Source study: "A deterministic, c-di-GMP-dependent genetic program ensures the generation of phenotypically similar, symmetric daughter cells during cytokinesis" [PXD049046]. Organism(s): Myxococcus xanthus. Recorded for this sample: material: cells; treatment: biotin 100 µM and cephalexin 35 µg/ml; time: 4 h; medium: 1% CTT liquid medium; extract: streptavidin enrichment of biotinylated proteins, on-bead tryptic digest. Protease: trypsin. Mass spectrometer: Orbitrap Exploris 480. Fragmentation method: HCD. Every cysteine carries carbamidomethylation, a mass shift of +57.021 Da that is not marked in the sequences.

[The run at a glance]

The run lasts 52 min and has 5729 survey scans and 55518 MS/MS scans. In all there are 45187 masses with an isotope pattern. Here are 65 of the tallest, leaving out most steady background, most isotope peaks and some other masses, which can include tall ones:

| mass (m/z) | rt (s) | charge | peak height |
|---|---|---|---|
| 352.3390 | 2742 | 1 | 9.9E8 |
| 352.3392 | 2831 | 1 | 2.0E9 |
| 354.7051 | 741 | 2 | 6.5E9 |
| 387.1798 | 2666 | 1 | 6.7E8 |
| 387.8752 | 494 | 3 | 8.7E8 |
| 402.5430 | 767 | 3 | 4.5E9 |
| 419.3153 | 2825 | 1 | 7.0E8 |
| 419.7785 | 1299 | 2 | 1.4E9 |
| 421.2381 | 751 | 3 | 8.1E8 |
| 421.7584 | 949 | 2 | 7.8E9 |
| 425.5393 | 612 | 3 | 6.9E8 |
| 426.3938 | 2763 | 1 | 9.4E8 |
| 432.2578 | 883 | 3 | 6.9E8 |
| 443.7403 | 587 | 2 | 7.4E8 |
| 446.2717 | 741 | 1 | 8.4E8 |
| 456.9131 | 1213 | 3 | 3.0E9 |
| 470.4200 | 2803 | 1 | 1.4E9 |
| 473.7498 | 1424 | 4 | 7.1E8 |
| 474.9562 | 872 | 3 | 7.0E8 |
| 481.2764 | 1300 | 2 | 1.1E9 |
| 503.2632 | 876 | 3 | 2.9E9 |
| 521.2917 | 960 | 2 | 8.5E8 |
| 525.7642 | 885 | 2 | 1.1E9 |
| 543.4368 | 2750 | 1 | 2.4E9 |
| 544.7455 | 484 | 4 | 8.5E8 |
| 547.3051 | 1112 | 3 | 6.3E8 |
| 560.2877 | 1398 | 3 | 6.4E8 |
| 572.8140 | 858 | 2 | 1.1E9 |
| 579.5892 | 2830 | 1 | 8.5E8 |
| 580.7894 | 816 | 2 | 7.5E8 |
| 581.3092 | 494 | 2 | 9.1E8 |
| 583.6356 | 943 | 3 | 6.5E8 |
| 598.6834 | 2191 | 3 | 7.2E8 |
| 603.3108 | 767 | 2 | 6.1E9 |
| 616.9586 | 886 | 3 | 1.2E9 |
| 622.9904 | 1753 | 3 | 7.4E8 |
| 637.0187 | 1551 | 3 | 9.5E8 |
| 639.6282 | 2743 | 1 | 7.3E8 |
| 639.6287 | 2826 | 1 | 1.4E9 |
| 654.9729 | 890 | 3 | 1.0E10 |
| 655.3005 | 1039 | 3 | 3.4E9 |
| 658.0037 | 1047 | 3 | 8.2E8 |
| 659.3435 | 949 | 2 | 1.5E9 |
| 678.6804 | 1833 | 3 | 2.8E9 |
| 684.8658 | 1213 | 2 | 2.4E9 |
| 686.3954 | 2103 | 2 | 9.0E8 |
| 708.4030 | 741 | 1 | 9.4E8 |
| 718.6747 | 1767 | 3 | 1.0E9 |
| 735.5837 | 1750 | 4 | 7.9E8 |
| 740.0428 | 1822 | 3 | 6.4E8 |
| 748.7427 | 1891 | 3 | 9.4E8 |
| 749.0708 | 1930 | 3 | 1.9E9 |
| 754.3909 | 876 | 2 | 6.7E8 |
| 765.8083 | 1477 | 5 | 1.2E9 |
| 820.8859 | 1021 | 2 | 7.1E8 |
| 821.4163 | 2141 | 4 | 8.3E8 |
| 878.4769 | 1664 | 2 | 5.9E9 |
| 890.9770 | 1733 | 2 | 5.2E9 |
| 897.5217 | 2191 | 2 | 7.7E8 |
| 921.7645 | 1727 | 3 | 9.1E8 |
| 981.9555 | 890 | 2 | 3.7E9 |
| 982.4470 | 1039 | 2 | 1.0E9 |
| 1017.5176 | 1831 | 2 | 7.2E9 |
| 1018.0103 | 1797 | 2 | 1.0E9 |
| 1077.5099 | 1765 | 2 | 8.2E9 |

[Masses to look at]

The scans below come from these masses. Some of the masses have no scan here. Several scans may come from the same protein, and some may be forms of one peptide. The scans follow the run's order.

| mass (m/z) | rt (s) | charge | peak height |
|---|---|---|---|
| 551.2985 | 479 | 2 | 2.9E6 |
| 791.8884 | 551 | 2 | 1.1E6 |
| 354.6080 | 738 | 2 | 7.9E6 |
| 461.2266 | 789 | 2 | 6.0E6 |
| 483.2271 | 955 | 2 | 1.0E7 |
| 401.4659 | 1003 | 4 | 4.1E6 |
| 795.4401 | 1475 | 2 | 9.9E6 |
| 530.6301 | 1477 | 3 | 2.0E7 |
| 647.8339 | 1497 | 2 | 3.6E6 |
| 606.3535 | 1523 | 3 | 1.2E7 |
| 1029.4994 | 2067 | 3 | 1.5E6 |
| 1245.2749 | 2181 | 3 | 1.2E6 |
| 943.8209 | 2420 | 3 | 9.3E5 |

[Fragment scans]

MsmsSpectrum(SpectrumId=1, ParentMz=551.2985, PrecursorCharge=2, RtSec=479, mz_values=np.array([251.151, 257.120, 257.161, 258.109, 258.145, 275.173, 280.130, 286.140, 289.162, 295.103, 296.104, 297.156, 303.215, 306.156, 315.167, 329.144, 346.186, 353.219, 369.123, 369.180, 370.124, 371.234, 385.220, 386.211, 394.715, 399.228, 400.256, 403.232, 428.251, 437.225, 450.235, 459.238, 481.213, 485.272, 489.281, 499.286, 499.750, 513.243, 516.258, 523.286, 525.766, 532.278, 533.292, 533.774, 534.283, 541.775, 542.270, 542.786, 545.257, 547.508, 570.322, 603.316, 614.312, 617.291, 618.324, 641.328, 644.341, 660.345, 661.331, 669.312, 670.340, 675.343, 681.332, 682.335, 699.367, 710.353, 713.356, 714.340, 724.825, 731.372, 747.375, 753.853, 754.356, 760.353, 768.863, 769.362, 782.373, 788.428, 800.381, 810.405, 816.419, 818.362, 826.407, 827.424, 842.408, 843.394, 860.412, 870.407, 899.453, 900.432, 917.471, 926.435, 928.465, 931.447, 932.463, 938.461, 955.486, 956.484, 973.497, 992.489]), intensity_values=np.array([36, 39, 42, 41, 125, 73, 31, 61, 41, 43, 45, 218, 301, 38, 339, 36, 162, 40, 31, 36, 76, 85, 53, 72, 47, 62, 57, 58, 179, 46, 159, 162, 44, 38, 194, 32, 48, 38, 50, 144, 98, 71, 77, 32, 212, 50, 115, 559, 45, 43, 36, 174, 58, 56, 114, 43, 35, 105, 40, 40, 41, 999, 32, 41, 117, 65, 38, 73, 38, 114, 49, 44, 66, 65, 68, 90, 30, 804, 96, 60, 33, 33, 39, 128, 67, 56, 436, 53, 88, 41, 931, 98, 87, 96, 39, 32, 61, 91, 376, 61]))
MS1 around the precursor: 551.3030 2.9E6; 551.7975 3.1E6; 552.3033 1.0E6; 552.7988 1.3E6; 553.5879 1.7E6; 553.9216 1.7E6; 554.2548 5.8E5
Identified fragments:
- 275.173: y2
- 403.232: y3
- 532.278: y4
- 603.316: y5
- 731.372: y6
- 860.412: y7
- 973.497: y8
- 371.234: b3
- 499.286: b4
- 570.322: b5
- 699.367: b6
- 827.424: b7
- 955.486: b8
- 257.161: y2-H2O
- 258.145: y2-NH3
- 385.220: y3-H2O
- 386.211: y3-NH3
- 713.356: y6-H2O
- 714.340: y6-NH3
- 842.408: y7-H2O
- 843.394: y7-NH3
- 956.484: y8-NH3
- 353.219: b3-H2O
- 682.335: b6-NH3
- 810.405: b7-NH3
- 938.461: b8-NH3
- 542.786: parent-NH3²⁺
- 329.144: internal-EQA
Best hit: KLEQAEQQK (high)
Protein: Transcriptional regulator (MXAN_5814, Q1D072)

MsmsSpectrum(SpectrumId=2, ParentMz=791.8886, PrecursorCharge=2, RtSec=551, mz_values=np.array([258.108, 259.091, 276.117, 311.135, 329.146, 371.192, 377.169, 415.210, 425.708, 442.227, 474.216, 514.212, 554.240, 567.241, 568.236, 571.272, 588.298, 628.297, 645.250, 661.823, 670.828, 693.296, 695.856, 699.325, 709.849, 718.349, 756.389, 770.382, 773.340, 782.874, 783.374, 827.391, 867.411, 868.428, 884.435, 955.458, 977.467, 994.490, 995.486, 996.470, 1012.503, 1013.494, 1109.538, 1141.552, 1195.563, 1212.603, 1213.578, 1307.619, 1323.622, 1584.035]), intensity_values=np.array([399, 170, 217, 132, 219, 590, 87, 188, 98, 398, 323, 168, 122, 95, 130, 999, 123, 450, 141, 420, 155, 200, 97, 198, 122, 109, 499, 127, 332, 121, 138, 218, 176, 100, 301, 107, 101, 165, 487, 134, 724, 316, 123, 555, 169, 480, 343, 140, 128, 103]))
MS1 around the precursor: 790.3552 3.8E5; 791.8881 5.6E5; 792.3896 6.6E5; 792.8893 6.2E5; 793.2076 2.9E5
Identified fragments:
- 276.117: y2
- 377.169: y3
- 474.216: y4
- 628.297: y6
- 756.389: y7
- 884.435: y8
- 1141.552: y10
- 1212.603: y11
- 670.828: y12²⁺
- 371.192: b3
- 442.227: b4
- 571.272: b5
- 699.325: b6
- 827.391: b7
- 1012.503: b9
- 1109.538: b10
- 718.349: b13²⁺
- 258.108: y2-H2O
- 259.091: y2-NH3
- 867.411: y8-NH3
- 1195.563: y11-NH3
- 1323.622: y12-NH3
- 661.823: y12-H2O²⁺
- 554.240: b5-NH3
- 994.490: b9-H2O
- 995.486: b9-NH3
- 709.849: b13-NH3²⁺
- 782.874: parent-H2O²⁺
- 783.374: parent-NH3²⁺
- 311.135: internal-EQA-H2O
- 329.146: internal-EQA
Best hit: LEQAEQQKGPPTQE (high)
Protein: Transcriptional regulator (MXAN_5814, Q1D072)

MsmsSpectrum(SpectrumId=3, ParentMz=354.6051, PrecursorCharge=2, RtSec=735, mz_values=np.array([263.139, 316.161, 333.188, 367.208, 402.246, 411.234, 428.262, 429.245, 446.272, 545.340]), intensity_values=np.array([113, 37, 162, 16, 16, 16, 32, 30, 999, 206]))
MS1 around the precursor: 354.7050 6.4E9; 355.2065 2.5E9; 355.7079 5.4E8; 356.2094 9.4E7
Identified fragments: none made
Best hit: not identified

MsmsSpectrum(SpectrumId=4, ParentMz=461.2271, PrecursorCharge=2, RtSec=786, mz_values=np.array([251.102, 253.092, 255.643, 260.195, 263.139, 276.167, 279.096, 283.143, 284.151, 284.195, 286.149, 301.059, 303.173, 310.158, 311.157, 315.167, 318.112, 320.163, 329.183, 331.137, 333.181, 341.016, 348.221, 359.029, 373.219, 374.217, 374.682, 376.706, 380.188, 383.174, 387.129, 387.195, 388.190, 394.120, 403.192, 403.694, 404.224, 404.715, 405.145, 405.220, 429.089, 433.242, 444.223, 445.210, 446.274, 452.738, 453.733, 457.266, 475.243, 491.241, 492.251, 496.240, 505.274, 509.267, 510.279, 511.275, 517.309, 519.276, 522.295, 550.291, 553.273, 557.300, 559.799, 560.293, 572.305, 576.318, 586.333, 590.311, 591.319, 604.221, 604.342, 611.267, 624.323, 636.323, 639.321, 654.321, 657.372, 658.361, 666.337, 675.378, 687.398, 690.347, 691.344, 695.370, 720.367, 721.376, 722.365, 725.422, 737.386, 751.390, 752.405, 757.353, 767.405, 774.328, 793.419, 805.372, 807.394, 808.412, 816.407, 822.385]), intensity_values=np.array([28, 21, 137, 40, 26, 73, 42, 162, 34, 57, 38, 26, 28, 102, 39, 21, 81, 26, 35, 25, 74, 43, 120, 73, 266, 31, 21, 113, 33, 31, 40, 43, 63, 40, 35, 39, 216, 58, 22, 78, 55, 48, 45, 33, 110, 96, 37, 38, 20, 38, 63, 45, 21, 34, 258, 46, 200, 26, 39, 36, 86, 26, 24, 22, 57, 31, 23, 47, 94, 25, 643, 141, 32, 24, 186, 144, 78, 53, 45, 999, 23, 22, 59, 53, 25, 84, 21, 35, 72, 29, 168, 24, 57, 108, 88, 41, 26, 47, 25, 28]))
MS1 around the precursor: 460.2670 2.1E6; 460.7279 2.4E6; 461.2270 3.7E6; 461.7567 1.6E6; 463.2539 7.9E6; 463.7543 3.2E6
Identified fragments:
- 404.224: y3
- 517.309: y4
- 604.342: y5
- 675.378: y6
- 318.112: b3
- 405.145: b4
- 286.149: y2-NH3
- 387.195: y3-NH3
- 586.333: y5-H2O
- 657.372: y6-H2O
- 387.129: b4-H2O
Best hit: DMASLTQR (high)
Protein: Transcriptional regulator (MXAN_5814, Q1D072)
Likely interfering peptide: GLLEHPTR/2 at m/z 461.76, with y2 276.167, b3 284.195, y3 373.219, y4 510.279, y5 639.321, y6 752.405

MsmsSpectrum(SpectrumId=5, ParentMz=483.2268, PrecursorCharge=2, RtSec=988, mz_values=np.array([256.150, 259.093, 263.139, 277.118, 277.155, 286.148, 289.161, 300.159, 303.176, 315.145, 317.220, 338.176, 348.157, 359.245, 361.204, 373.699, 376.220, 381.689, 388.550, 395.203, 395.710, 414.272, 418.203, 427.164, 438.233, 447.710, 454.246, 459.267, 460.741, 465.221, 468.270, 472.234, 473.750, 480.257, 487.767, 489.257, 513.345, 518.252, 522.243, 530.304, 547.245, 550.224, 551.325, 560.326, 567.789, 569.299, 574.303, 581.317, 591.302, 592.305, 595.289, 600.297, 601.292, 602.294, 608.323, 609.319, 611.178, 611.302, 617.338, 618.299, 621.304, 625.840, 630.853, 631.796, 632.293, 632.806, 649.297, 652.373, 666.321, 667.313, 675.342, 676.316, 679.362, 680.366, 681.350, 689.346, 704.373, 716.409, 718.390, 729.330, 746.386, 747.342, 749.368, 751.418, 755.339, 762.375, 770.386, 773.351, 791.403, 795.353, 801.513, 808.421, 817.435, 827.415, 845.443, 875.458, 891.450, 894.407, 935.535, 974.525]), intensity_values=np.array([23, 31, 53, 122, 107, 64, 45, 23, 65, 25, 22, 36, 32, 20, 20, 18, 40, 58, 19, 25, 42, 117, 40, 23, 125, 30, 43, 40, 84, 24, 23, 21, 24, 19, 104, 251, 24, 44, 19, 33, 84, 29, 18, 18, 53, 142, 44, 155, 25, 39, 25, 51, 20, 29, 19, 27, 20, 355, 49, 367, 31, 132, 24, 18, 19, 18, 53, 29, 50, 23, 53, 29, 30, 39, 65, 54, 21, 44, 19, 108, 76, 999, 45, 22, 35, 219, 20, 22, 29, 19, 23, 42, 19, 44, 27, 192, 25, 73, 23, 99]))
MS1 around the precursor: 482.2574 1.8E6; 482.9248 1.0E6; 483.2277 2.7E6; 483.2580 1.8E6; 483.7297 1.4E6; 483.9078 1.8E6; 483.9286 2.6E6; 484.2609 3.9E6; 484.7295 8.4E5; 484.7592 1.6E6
Identified fragments:
- 303.176: y2
- 489.257: y3
- 618.299: y4
- 747.342: y5
- 894.407: y6
- 447.710: y6²⁺
- 348.157: b3
- 286.148: y2-NH3
- 472.234: y3-NH3
- 600.297: y4-H2O
- 729.330: y5-H2O
Best hit: AFEEWQR (high)
Protein: Transcriptional regulator (MXAN_5814, Q1D072)
Likely interfering peptide: AQIYVLSKEEGGR/3 at m/z 483.93, with y3 289.161, y4 418.203, y5 547.245, y6 675.342, y7 762.375, y8 875.458, y9 974.525

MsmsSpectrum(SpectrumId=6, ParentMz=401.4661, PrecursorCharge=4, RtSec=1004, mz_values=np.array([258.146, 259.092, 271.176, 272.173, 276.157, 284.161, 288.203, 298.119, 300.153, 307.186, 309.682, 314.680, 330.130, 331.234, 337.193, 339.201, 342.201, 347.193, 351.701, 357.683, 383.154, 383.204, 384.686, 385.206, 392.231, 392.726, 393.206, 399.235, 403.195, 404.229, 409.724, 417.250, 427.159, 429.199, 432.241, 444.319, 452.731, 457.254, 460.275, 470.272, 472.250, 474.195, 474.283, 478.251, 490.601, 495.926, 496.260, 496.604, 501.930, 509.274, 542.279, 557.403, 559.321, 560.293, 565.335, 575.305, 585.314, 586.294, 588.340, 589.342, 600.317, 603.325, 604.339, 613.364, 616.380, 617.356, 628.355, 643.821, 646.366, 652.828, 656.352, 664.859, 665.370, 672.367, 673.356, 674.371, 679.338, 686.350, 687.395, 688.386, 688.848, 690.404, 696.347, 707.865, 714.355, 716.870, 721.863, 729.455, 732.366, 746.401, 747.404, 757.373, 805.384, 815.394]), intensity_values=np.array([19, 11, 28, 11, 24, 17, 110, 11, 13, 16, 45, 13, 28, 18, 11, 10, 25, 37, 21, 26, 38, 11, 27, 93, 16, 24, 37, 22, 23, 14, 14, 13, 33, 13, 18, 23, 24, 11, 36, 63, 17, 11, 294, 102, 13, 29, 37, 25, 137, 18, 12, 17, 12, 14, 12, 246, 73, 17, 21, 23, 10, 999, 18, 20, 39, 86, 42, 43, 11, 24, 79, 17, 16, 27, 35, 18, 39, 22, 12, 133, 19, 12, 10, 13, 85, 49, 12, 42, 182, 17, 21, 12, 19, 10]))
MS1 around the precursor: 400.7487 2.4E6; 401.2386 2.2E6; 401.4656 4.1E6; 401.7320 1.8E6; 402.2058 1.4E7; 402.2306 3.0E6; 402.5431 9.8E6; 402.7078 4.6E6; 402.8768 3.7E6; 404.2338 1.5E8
Identified fragments:
- 309.682: y5²⁺
- 747.404: y6
- 409.724: y7²⁺
- 673.356: y11²⁺
- 716.870: y12²⁺
- 478.251: y12³⁺
- 501.930: y13³⁺
- 258.146: b3
- 393.206: b7²⁺
- 707.865: y12-H2O²⁺
Best hit: VASIREEAESRLDK (fairly high)
Protein: Transcriptional regulator (MXAN_5814, Q1D072)

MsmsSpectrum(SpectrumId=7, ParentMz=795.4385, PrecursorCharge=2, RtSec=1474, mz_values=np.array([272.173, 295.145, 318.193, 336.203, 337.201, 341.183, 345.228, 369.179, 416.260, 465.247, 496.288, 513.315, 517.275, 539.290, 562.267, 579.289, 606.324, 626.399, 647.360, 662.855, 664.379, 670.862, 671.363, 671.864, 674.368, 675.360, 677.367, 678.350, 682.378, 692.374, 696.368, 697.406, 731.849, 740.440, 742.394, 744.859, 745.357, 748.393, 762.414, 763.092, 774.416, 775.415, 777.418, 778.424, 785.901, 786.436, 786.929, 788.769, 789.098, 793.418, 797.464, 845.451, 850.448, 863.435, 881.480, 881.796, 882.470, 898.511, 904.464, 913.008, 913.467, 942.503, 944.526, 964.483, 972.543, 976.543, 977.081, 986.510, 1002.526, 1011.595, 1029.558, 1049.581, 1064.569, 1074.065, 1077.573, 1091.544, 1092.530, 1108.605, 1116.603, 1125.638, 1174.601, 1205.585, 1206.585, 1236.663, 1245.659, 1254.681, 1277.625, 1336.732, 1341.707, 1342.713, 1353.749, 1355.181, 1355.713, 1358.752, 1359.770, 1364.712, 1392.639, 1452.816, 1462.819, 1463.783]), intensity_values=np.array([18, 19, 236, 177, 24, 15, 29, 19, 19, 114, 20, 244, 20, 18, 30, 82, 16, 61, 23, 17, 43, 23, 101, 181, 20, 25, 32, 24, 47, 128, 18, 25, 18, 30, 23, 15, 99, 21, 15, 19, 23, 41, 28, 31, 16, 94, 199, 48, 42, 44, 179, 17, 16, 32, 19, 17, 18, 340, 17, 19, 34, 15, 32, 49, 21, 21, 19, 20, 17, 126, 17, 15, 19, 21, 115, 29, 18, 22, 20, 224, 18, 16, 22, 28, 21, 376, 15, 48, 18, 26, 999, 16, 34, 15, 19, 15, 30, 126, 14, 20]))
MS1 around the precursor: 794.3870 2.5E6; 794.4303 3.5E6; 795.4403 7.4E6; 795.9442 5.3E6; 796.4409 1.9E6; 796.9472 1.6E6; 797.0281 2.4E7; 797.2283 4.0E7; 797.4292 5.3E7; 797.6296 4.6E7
Identified fragments:
- 345.228: y3
- 416.260: y4
- 513.315: y5
- 626.399: y6
- 740.440: y7
- 797.464: y8
- 898.511: y9
- 1011.595: y10
- 1125.638: y11
- 1254.681: y12
- 1353.749: y13
- 1452.816: y14
- 336.203: b3
- 465.247: b4
- 579.289: b5
- 692.374: b6
- 793.418: b7
- 850.448: b8
- 964.483: b9
- 1077.573: b10
- 539.290: b10²⁺
- 1245.659: b12
- 1358.752: b13
- 496.288: y5-NH3
- 881.480: y9-NH3
- 1108.605: y11-NH3
- 1236.663: y12-H2O
- 1336.732: y13-NH3
- 318.193: b3-H2O
- 562.267: b5-NH3
- 674.368: b6-H2O
- 775.415: b7-H2O
- 1341.707: b13-NH3
- 671.363: b13-NH3²⁺
- 664.379: a6
- 1049.581: a10
- 786.436: parent-H2O²⁺
- 786.929: parent-NH3²⁺
- 1342.713: b13-NH3 M+1
Best hit: HVVENLTGNLPALGR (high)
Protein: Transcriptional regulator (MXAN_5814, Q1D072)

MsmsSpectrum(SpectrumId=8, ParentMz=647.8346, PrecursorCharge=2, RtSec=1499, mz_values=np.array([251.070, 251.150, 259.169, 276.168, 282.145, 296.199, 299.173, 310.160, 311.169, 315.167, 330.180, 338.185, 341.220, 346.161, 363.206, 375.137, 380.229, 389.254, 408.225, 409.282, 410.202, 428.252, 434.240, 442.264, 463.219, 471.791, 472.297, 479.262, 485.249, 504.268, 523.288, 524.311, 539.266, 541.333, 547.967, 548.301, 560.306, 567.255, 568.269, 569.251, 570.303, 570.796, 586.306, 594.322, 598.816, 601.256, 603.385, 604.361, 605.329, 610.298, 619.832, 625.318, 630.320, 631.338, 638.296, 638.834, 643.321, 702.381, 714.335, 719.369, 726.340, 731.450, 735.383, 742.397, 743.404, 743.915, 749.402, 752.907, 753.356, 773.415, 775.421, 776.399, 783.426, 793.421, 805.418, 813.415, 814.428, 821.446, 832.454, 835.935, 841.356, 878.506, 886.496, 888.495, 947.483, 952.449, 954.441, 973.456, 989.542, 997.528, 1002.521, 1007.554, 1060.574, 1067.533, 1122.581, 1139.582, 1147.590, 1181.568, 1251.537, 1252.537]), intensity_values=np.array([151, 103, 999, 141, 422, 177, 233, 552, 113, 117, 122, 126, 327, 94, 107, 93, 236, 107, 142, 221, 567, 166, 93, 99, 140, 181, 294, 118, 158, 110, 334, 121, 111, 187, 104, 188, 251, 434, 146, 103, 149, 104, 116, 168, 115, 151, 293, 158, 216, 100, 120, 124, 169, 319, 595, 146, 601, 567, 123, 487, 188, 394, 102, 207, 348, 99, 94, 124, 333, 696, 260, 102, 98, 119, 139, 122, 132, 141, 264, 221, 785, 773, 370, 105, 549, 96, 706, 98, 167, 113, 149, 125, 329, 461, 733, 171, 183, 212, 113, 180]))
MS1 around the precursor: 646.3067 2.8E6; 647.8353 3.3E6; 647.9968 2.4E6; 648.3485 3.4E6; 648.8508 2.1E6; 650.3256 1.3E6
Identified fragments:
- 504.268: y4
- 605.329: y5
- 719.369: y6
- 832.454: y7
- 947.483: y8
- 1060.574: y9
- 1147.590: y10
- 463.219: b4
- 814.428: y7-H2O
- 330.180: b3-H2O
- 638.834: parent-H2O²⁺
Best hit: FSLDLNTTEVR (fairly high)
Protein: Uncharacterized protein (HNV28_03710, A0A7Y4IDU6)
Likely interfering peptide: TANEFQTLLTR/2 at m/z 647.34, with y2 276.168, y3 389.254, y5 603.385, y7 878.506, y8 1007.554

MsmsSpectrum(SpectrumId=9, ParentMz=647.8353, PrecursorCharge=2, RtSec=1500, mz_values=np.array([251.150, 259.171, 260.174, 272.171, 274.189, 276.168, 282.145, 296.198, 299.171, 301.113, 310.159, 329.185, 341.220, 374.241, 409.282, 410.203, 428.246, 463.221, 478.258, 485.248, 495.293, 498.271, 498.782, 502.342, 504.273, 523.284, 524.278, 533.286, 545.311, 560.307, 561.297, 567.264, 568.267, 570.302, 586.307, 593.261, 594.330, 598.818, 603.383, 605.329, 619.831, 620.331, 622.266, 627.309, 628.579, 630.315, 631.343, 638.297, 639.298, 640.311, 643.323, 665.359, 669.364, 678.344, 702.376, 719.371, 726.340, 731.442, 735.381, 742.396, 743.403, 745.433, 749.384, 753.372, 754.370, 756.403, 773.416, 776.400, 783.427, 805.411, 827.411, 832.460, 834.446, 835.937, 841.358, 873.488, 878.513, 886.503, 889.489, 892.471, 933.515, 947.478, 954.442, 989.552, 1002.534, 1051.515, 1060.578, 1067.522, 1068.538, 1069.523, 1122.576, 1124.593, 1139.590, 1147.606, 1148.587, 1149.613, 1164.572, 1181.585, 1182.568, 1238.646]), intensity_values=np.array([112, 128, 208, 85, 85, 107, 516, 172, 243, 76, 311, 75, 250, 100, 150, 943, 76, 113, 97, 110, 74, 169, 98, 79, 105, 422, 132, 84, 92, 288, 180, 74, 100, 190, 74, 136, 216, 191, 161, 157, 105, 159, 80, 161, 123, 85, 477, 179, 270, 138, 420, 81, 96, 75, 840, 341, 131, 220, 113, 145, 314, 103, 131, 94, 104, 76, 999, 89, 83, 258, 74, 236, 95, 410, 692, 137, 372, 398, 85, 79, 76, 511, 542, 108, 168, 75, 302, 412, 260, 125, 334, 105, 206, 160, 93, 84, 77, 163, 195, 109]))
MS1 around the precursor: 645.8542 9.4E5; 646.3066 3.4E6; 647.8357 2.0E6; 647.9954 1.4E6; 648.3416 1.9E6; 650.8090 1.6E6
The same precursor as scan 8 and at about the same time. Shared peaks include scan 8's b4, y4, y5, y6, y7, y8, y9 and y10.
Identified fragments:
- 274.189: y2
- 504.273: y4
- 605.329: y5
- 719.371: y6
- 832.460: y7
- 947.478: y8
- 1060.578: y9
- 1147.606: y10
- 463.221: b4
Best hit: FSLDLNTTEVR (fairly high)
Protein: Uncharacterized protein (HNV28_03710, A0A7Y4IDU6)
Likely interfering peptide: VLKDEGYIGEFVVHEQTVQNKR/4 at m/z 647.85, with y6 745.433, b7 805.411, y8 1002.534, y9 1139.590

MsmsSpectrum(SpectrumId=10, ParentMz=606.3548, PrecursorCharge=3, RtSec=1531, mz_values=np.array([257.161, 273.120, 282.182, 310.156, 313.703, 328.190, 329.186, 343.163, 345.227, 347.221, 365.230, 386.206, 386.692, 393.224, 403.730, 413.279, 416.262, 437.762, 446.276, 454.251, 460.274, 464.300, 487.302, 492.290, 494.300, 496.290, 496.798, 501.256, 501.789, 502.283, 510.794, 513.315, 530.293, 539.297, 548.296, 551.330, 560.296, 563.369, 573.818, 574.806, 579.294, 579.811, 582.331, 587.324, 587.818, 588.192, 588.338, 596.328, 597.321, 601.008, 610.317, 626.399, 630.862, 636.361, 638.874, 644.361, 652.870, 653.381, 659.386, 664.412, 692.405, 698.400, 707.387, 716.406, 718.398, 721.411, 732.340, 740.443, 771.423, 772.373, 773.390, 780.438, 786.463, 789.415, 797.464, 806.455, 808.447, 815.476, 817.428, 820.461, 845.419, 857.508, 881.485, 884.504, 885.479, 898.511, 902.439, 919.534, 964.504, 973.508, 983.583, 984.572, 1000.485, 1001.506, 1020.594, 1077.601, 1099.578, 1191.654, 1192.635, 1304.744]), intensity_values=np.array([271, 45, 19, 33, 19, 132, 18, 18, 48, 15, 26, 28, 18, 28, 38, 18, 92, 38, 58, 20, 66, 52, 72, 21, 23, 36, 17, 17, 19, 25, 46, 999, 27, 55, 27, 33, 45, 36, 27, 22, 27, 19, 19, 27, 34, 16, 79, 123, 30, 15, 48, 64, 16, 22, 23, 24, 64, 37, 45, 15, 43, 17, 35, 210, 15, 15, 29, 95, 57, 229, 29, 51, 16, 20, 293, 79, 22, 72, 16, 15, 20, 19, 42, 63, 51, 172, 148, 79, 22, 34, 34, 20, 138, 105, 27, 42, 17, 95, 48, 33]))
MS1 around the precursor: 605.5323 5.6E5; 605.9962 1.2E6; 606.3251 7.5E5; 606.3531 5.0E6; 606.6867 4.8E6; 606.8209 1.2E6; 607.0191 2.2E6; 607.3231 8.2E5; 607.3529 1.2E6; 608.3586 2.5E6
Against scan 7, the neutral mass is about 227.18 Da heavier. The peaks in common include scan 7's y3, y4, y5, y6, y7, y8 and y9. Shifted by that mass: scan 7's b5 to 806.455 (b7 here), b6 to 919.534 (b8 here), b7 to 1020.594 (b9 here), b9 to 1191.654 (b11 here), b10 to 1304.744 (b12 here).
Identified fragments:
- 345.227: y3
- 416.262: y4
- 513.315: y5
- 257.161: y5²⁺
- 626.399: y6
- 313.703: y6²⁺
- 740.443: y7
- 797.464: y8
- 898.511: y9
- 365.230: b3
- 464.300: b4
- 563.369: b5
- 282.182: b5²⁺
- 692.405: b6
- 806.455: b7
- 403.730: b7²⁺
- 919.534: b8
- 460.274: b8²⁺
- 1020.594: b9
- 510.794: b9²⁺
- 1077.601: b10
- 539.297: b10²⁺
- 1191.654: b11
- 596.328: b11²⁺
- 1304.744: b12
- 652.870: b12²⁺
- 496.290: y5-NH3
- 780.438: y8-NH3
- 881.485: y9-NH3
- 718.398: y14-NH3²⁺
- 347.221: b3-H2O
- 789.415: b7-NH3
- 501.789: b9-H2O²⁺
- 502.283: b9-NH3²⁺
- 530.293: b10-H2O²⁺
- 587.324: b11-H2O²⁺
- 587.818: b11-NH3²⁺
- 644.361: b12-NH3²⁺
- 664.412: a6
- 273.120: internal-TGN
- 328.190: internal-VVE
- 343.163: internal-VEN
- 386.206: internal-NLTG
Best hit: VKHVVENLTGNLPALGR (fairly high)
Protein: Transcriptional regulator (MXAN_5814, Q1D072)

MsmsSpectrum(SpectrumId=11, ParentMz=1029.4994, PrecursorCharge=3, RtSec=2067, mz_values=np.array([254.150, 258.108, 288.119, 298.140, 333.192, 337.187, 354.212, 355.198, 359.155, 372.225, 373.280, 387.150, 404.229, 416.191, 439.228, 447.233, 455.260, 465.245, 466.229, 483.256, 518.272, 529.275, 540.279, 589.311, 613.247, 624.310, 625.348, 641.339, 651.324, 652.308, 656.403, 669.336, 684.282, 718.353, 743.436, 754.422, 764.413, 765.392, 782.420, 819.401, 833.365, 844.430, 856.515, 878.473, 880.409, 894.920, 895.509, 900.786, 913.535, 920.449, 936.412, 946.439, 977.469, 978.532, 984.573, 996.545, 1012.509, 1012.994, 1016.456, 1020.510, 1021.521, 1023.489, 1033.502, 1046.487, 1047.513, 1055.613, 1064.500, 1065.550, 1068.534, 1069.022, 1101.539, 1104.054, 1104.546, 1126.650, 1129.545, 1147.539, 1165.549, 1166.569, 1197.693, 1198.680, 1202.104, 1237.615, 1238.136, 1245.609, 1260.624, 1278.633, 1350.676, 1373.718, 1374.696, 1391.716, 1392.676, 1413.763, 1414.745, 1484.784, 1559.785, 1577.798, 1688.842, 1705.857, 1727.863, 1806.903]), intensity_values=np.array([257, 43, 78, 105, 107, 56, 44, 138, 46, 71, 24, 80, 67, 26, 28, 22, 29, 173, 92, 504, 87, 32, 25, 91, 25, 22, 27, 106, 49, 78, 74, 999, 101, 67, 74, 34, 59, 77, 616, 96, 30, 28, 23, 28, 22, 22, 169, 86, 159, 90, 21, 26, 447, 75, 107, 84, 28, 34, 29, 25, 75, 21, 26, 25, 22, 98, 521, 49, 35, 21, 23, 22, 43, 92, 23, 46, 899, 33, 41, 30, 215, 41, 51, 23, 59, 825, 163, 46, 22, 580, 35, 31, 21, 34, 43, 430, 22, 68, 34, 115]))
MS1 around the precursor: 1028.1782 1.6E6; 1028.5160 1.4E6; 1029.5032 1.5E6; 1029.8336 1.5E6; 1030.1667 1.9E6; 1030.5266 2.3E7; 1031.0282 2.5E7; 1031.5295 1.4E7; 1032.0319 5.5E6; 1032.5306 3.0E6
Identified fragments:
- 373.280: y3
- 656.403: y6
- 743.436: y7
- 372.225: y7²⁺
- 856.515: y8
- 913.535: y9
- 984.573: y10
- 1055.613: y11
- 1126.650: y12
- 1197.693: y13
- 1413.763: y15
- 1484.784: y16
- 1068.534: y23²⁺
- 1104.054: y24²⁺
- 1202.104: y26²⁺
- 1237.615: y27²⁺
- 1350.676: y29²⁺
- 258.108: b3
- 387.150: b4
- 613.247: b6
- 684.282: b7
- 880.409: b9
- 895.509: y9-H2O
- 359.155: a4
- 1023.489: parent-H2O³⁺
- 1104.546: y24²⁺ M+1
Best hit: AEGEPEAPVAAAEDTAAADTAAAAGLSPADLLK + a sodium ion in place of a proton (+21.982 Da) (site open) (fairly high)
Protein: Transcriptional regulator (MXAN_5814, Q1D072)

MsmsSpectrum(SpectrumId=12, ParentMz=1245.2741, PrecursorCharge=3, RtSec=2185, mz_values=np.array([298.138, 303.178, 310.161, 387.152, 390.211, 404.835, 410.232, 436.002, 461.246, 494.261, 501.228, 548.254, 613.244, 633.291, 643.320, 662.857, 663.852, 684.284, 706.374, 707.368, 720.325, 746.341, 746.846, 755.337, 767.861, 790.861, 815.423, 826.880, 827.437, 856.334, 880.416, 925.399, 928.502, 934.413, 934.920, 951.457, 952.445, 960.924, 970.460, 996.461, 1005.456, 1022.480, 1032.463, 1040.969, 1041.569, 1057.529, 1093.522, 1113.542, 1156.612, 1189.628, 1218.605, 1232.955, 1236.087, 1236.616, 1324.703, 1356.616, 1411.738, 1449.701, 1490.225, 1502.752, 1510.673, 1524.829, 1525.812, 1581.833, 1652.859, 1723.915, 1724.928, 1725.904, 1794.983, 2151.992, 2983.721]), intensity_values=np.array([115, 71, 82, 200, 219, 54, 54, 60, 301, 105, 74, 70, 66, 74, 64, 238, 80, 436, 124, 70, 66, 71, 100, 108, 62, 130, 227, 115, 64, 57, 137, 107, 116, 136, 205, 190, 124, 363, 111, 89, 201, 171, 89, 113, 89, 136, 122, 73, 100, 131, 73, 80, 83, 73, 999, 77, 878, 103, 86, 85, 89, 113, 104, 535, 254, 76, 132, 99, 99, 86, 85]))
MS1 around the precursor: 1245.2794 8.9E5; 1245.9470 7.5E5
Identified fragments:
- 303.178: y2
- 390.211: y3
- 461.246: y4
- 815.423: y5
- 928.502: y6
- 1041.569: y7
- 1156.612: y8
- 1324.703: y10
- 662.857: y10²⁺
- 1411.738: y11
- 706.374: y11²⁺
- 1524.829: y12
- 1581.833: y13
- 1652.859: y14
- 1723.915: y15
- 1794.983: y16
- 387.152: b4
- 613.244: b6
- 684.284: b7
- 880.416: b9
- 951.457: b10
- 1022.480: b11
- 1093.522: b12
- 2151.992: b24
- 1189.628: y23-H2O²⁺
- 298.138: internal-PEA
- 494.261: internal-PEAPV
- 1724.928: y15 M+1
Best hit: AEGEPEAPVAAAEDTAAADTAAAAGLSPADLLK[Biotin]ASQR selected as M+1 (fairly high)
Protein: Transcriptional regulator (MXAN_5814, Q1D072)

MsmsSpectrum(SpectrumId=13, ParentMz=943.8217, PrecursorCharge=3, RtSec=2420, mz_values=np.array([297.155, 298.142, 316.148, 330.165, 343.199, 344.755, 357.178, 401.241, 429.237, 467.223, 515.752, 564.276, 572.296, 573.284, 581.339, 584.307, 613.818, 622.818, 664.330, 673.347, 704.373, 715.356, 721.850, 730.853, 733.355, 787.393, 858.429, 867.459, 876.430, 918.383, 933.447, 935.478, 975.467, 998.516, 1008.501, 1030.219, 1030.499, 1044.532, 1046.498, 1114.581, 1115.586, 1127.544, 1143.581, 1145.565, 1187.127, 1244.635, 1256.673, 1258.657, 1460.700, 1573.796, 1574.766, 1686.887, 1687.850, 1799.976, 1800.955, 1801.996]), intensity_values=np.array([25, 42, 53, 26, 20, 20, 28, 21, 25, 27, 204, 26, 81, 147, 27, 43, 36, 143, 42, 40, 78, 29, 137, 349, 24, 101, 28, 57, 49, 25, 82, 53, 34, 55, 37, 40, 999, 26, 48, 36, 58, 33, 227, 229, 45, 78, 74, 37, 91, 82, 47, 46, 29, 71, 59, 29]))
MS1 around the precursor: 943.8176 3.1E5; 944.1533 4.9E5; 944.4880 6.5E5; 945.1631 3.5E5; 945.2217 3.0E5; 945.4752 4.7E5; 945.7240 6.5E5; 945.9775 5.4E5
Identified fragments:
- 704.373: y6
- 876.430: y8
- 933.447: y9
- 467.223: y9²⁺
- 1030.499: y10
- 515.752: y10²⁺
- 1143.581: y11
- 572.296: y11²⁺
- 1256.673: y12
- 1258.657: y24²⁺
- 357.178: b7²⁺
- 975.467: b9
- 1046.498: b10
- 1145.565: b11
- 573.284: b11²⁺
- 1244.635: b12
- 622.818: b12²⁺
- 673.347: b13²⁺
- 1460.700: b14
- 730.853: b14²⁺
- 1573.796: b15
- 787.393: b15²⁺
- 1686.887: b16
- 1799.976: b17
- 858.429: y8-H2O
- 1127.544: b11-H2O
- 564.276: b11-H2O²⁺
- 613.818: b12-H2O²⁺
- 664.330: b13-H2O²⁺
- 721.850: b14-H2O²⁺
- 298.142: internal-VTD-H2O
- 316.148: internal-VTD
- 330.165: internal-TDL
- 429.237: internal-VTDL
Best hit: EALAGDRFDAVVTDLILPGGDGMEVLR (high)
Protein: diguanylate cyclase (HNV28_03220, A0A7Y4MP14)

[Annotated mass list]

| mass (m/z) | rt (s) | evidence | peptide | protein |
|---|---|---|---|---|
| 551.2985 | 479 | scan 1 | KLEQAEQQK | Transcriptional regulator (Q1D072) |
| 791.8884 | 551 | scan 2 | LEQAEQQKGPPTQE | Transcriptional regulator (Q1D072) |
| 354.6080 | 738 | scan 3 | not assigned | - |
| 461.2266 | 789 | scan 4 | DMASLTQR | Transcriptional regulator (Q1D072) |
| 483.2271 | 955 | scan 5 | AFEEWQR | Transcriptional regulator (Q1D072) |
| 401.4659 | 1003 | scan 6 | VASIREEAESRLDK | Transcriptional regulator (Q1D072) |
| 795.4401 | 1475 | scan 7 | HVVENLTGNLPALGR | Transcriptional regulator (Q1D072) |
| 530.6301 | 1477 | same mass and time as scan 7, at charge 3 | HVVENLTGNLPALGR | Transcriptional regulator (Q1D072) |
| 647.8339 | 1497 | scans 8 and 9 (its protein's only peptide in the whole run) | FSLDLNTTEVR | Uncharacterized protein (A0A7Y4IDU6) (rests on one peptide) |
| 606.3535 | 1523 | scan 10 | VKHVVENLTGNLPALGR | Transcriptional regulator (Q1D072) |
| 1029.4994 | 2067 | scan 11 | AEGEPEAPVAAAEDTAAADTAAAAGLSPADLLK plus a sodium ion in place of a proton (+21.982 Da), site not determined | Transcriptional regulator (Q1D072) |
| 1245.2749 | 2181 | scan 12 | AEGEPEAPVAAAEDTAAADTAAAAGLSPADLLK[Biotin]ASQR selected as M+1 | Transcriptional regulator (Q1D072) |
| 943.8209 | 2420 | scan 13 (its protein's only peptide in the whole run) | EALAGDRFDAVVTDLILPGGDGMEVLR | diguanylate cyclase (A0A7Y4MP14) (rests on one peptide) |

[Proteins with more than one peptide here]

- Scans 1, 2, 4, 5, 6, 7, 10, 11 and 12: 9 peptides of Transcriptional regulator (MXAN_5814, Q1D072). These scans cover residues 107-120, 131-174, 180-204 and 211-225 of its 225 residues.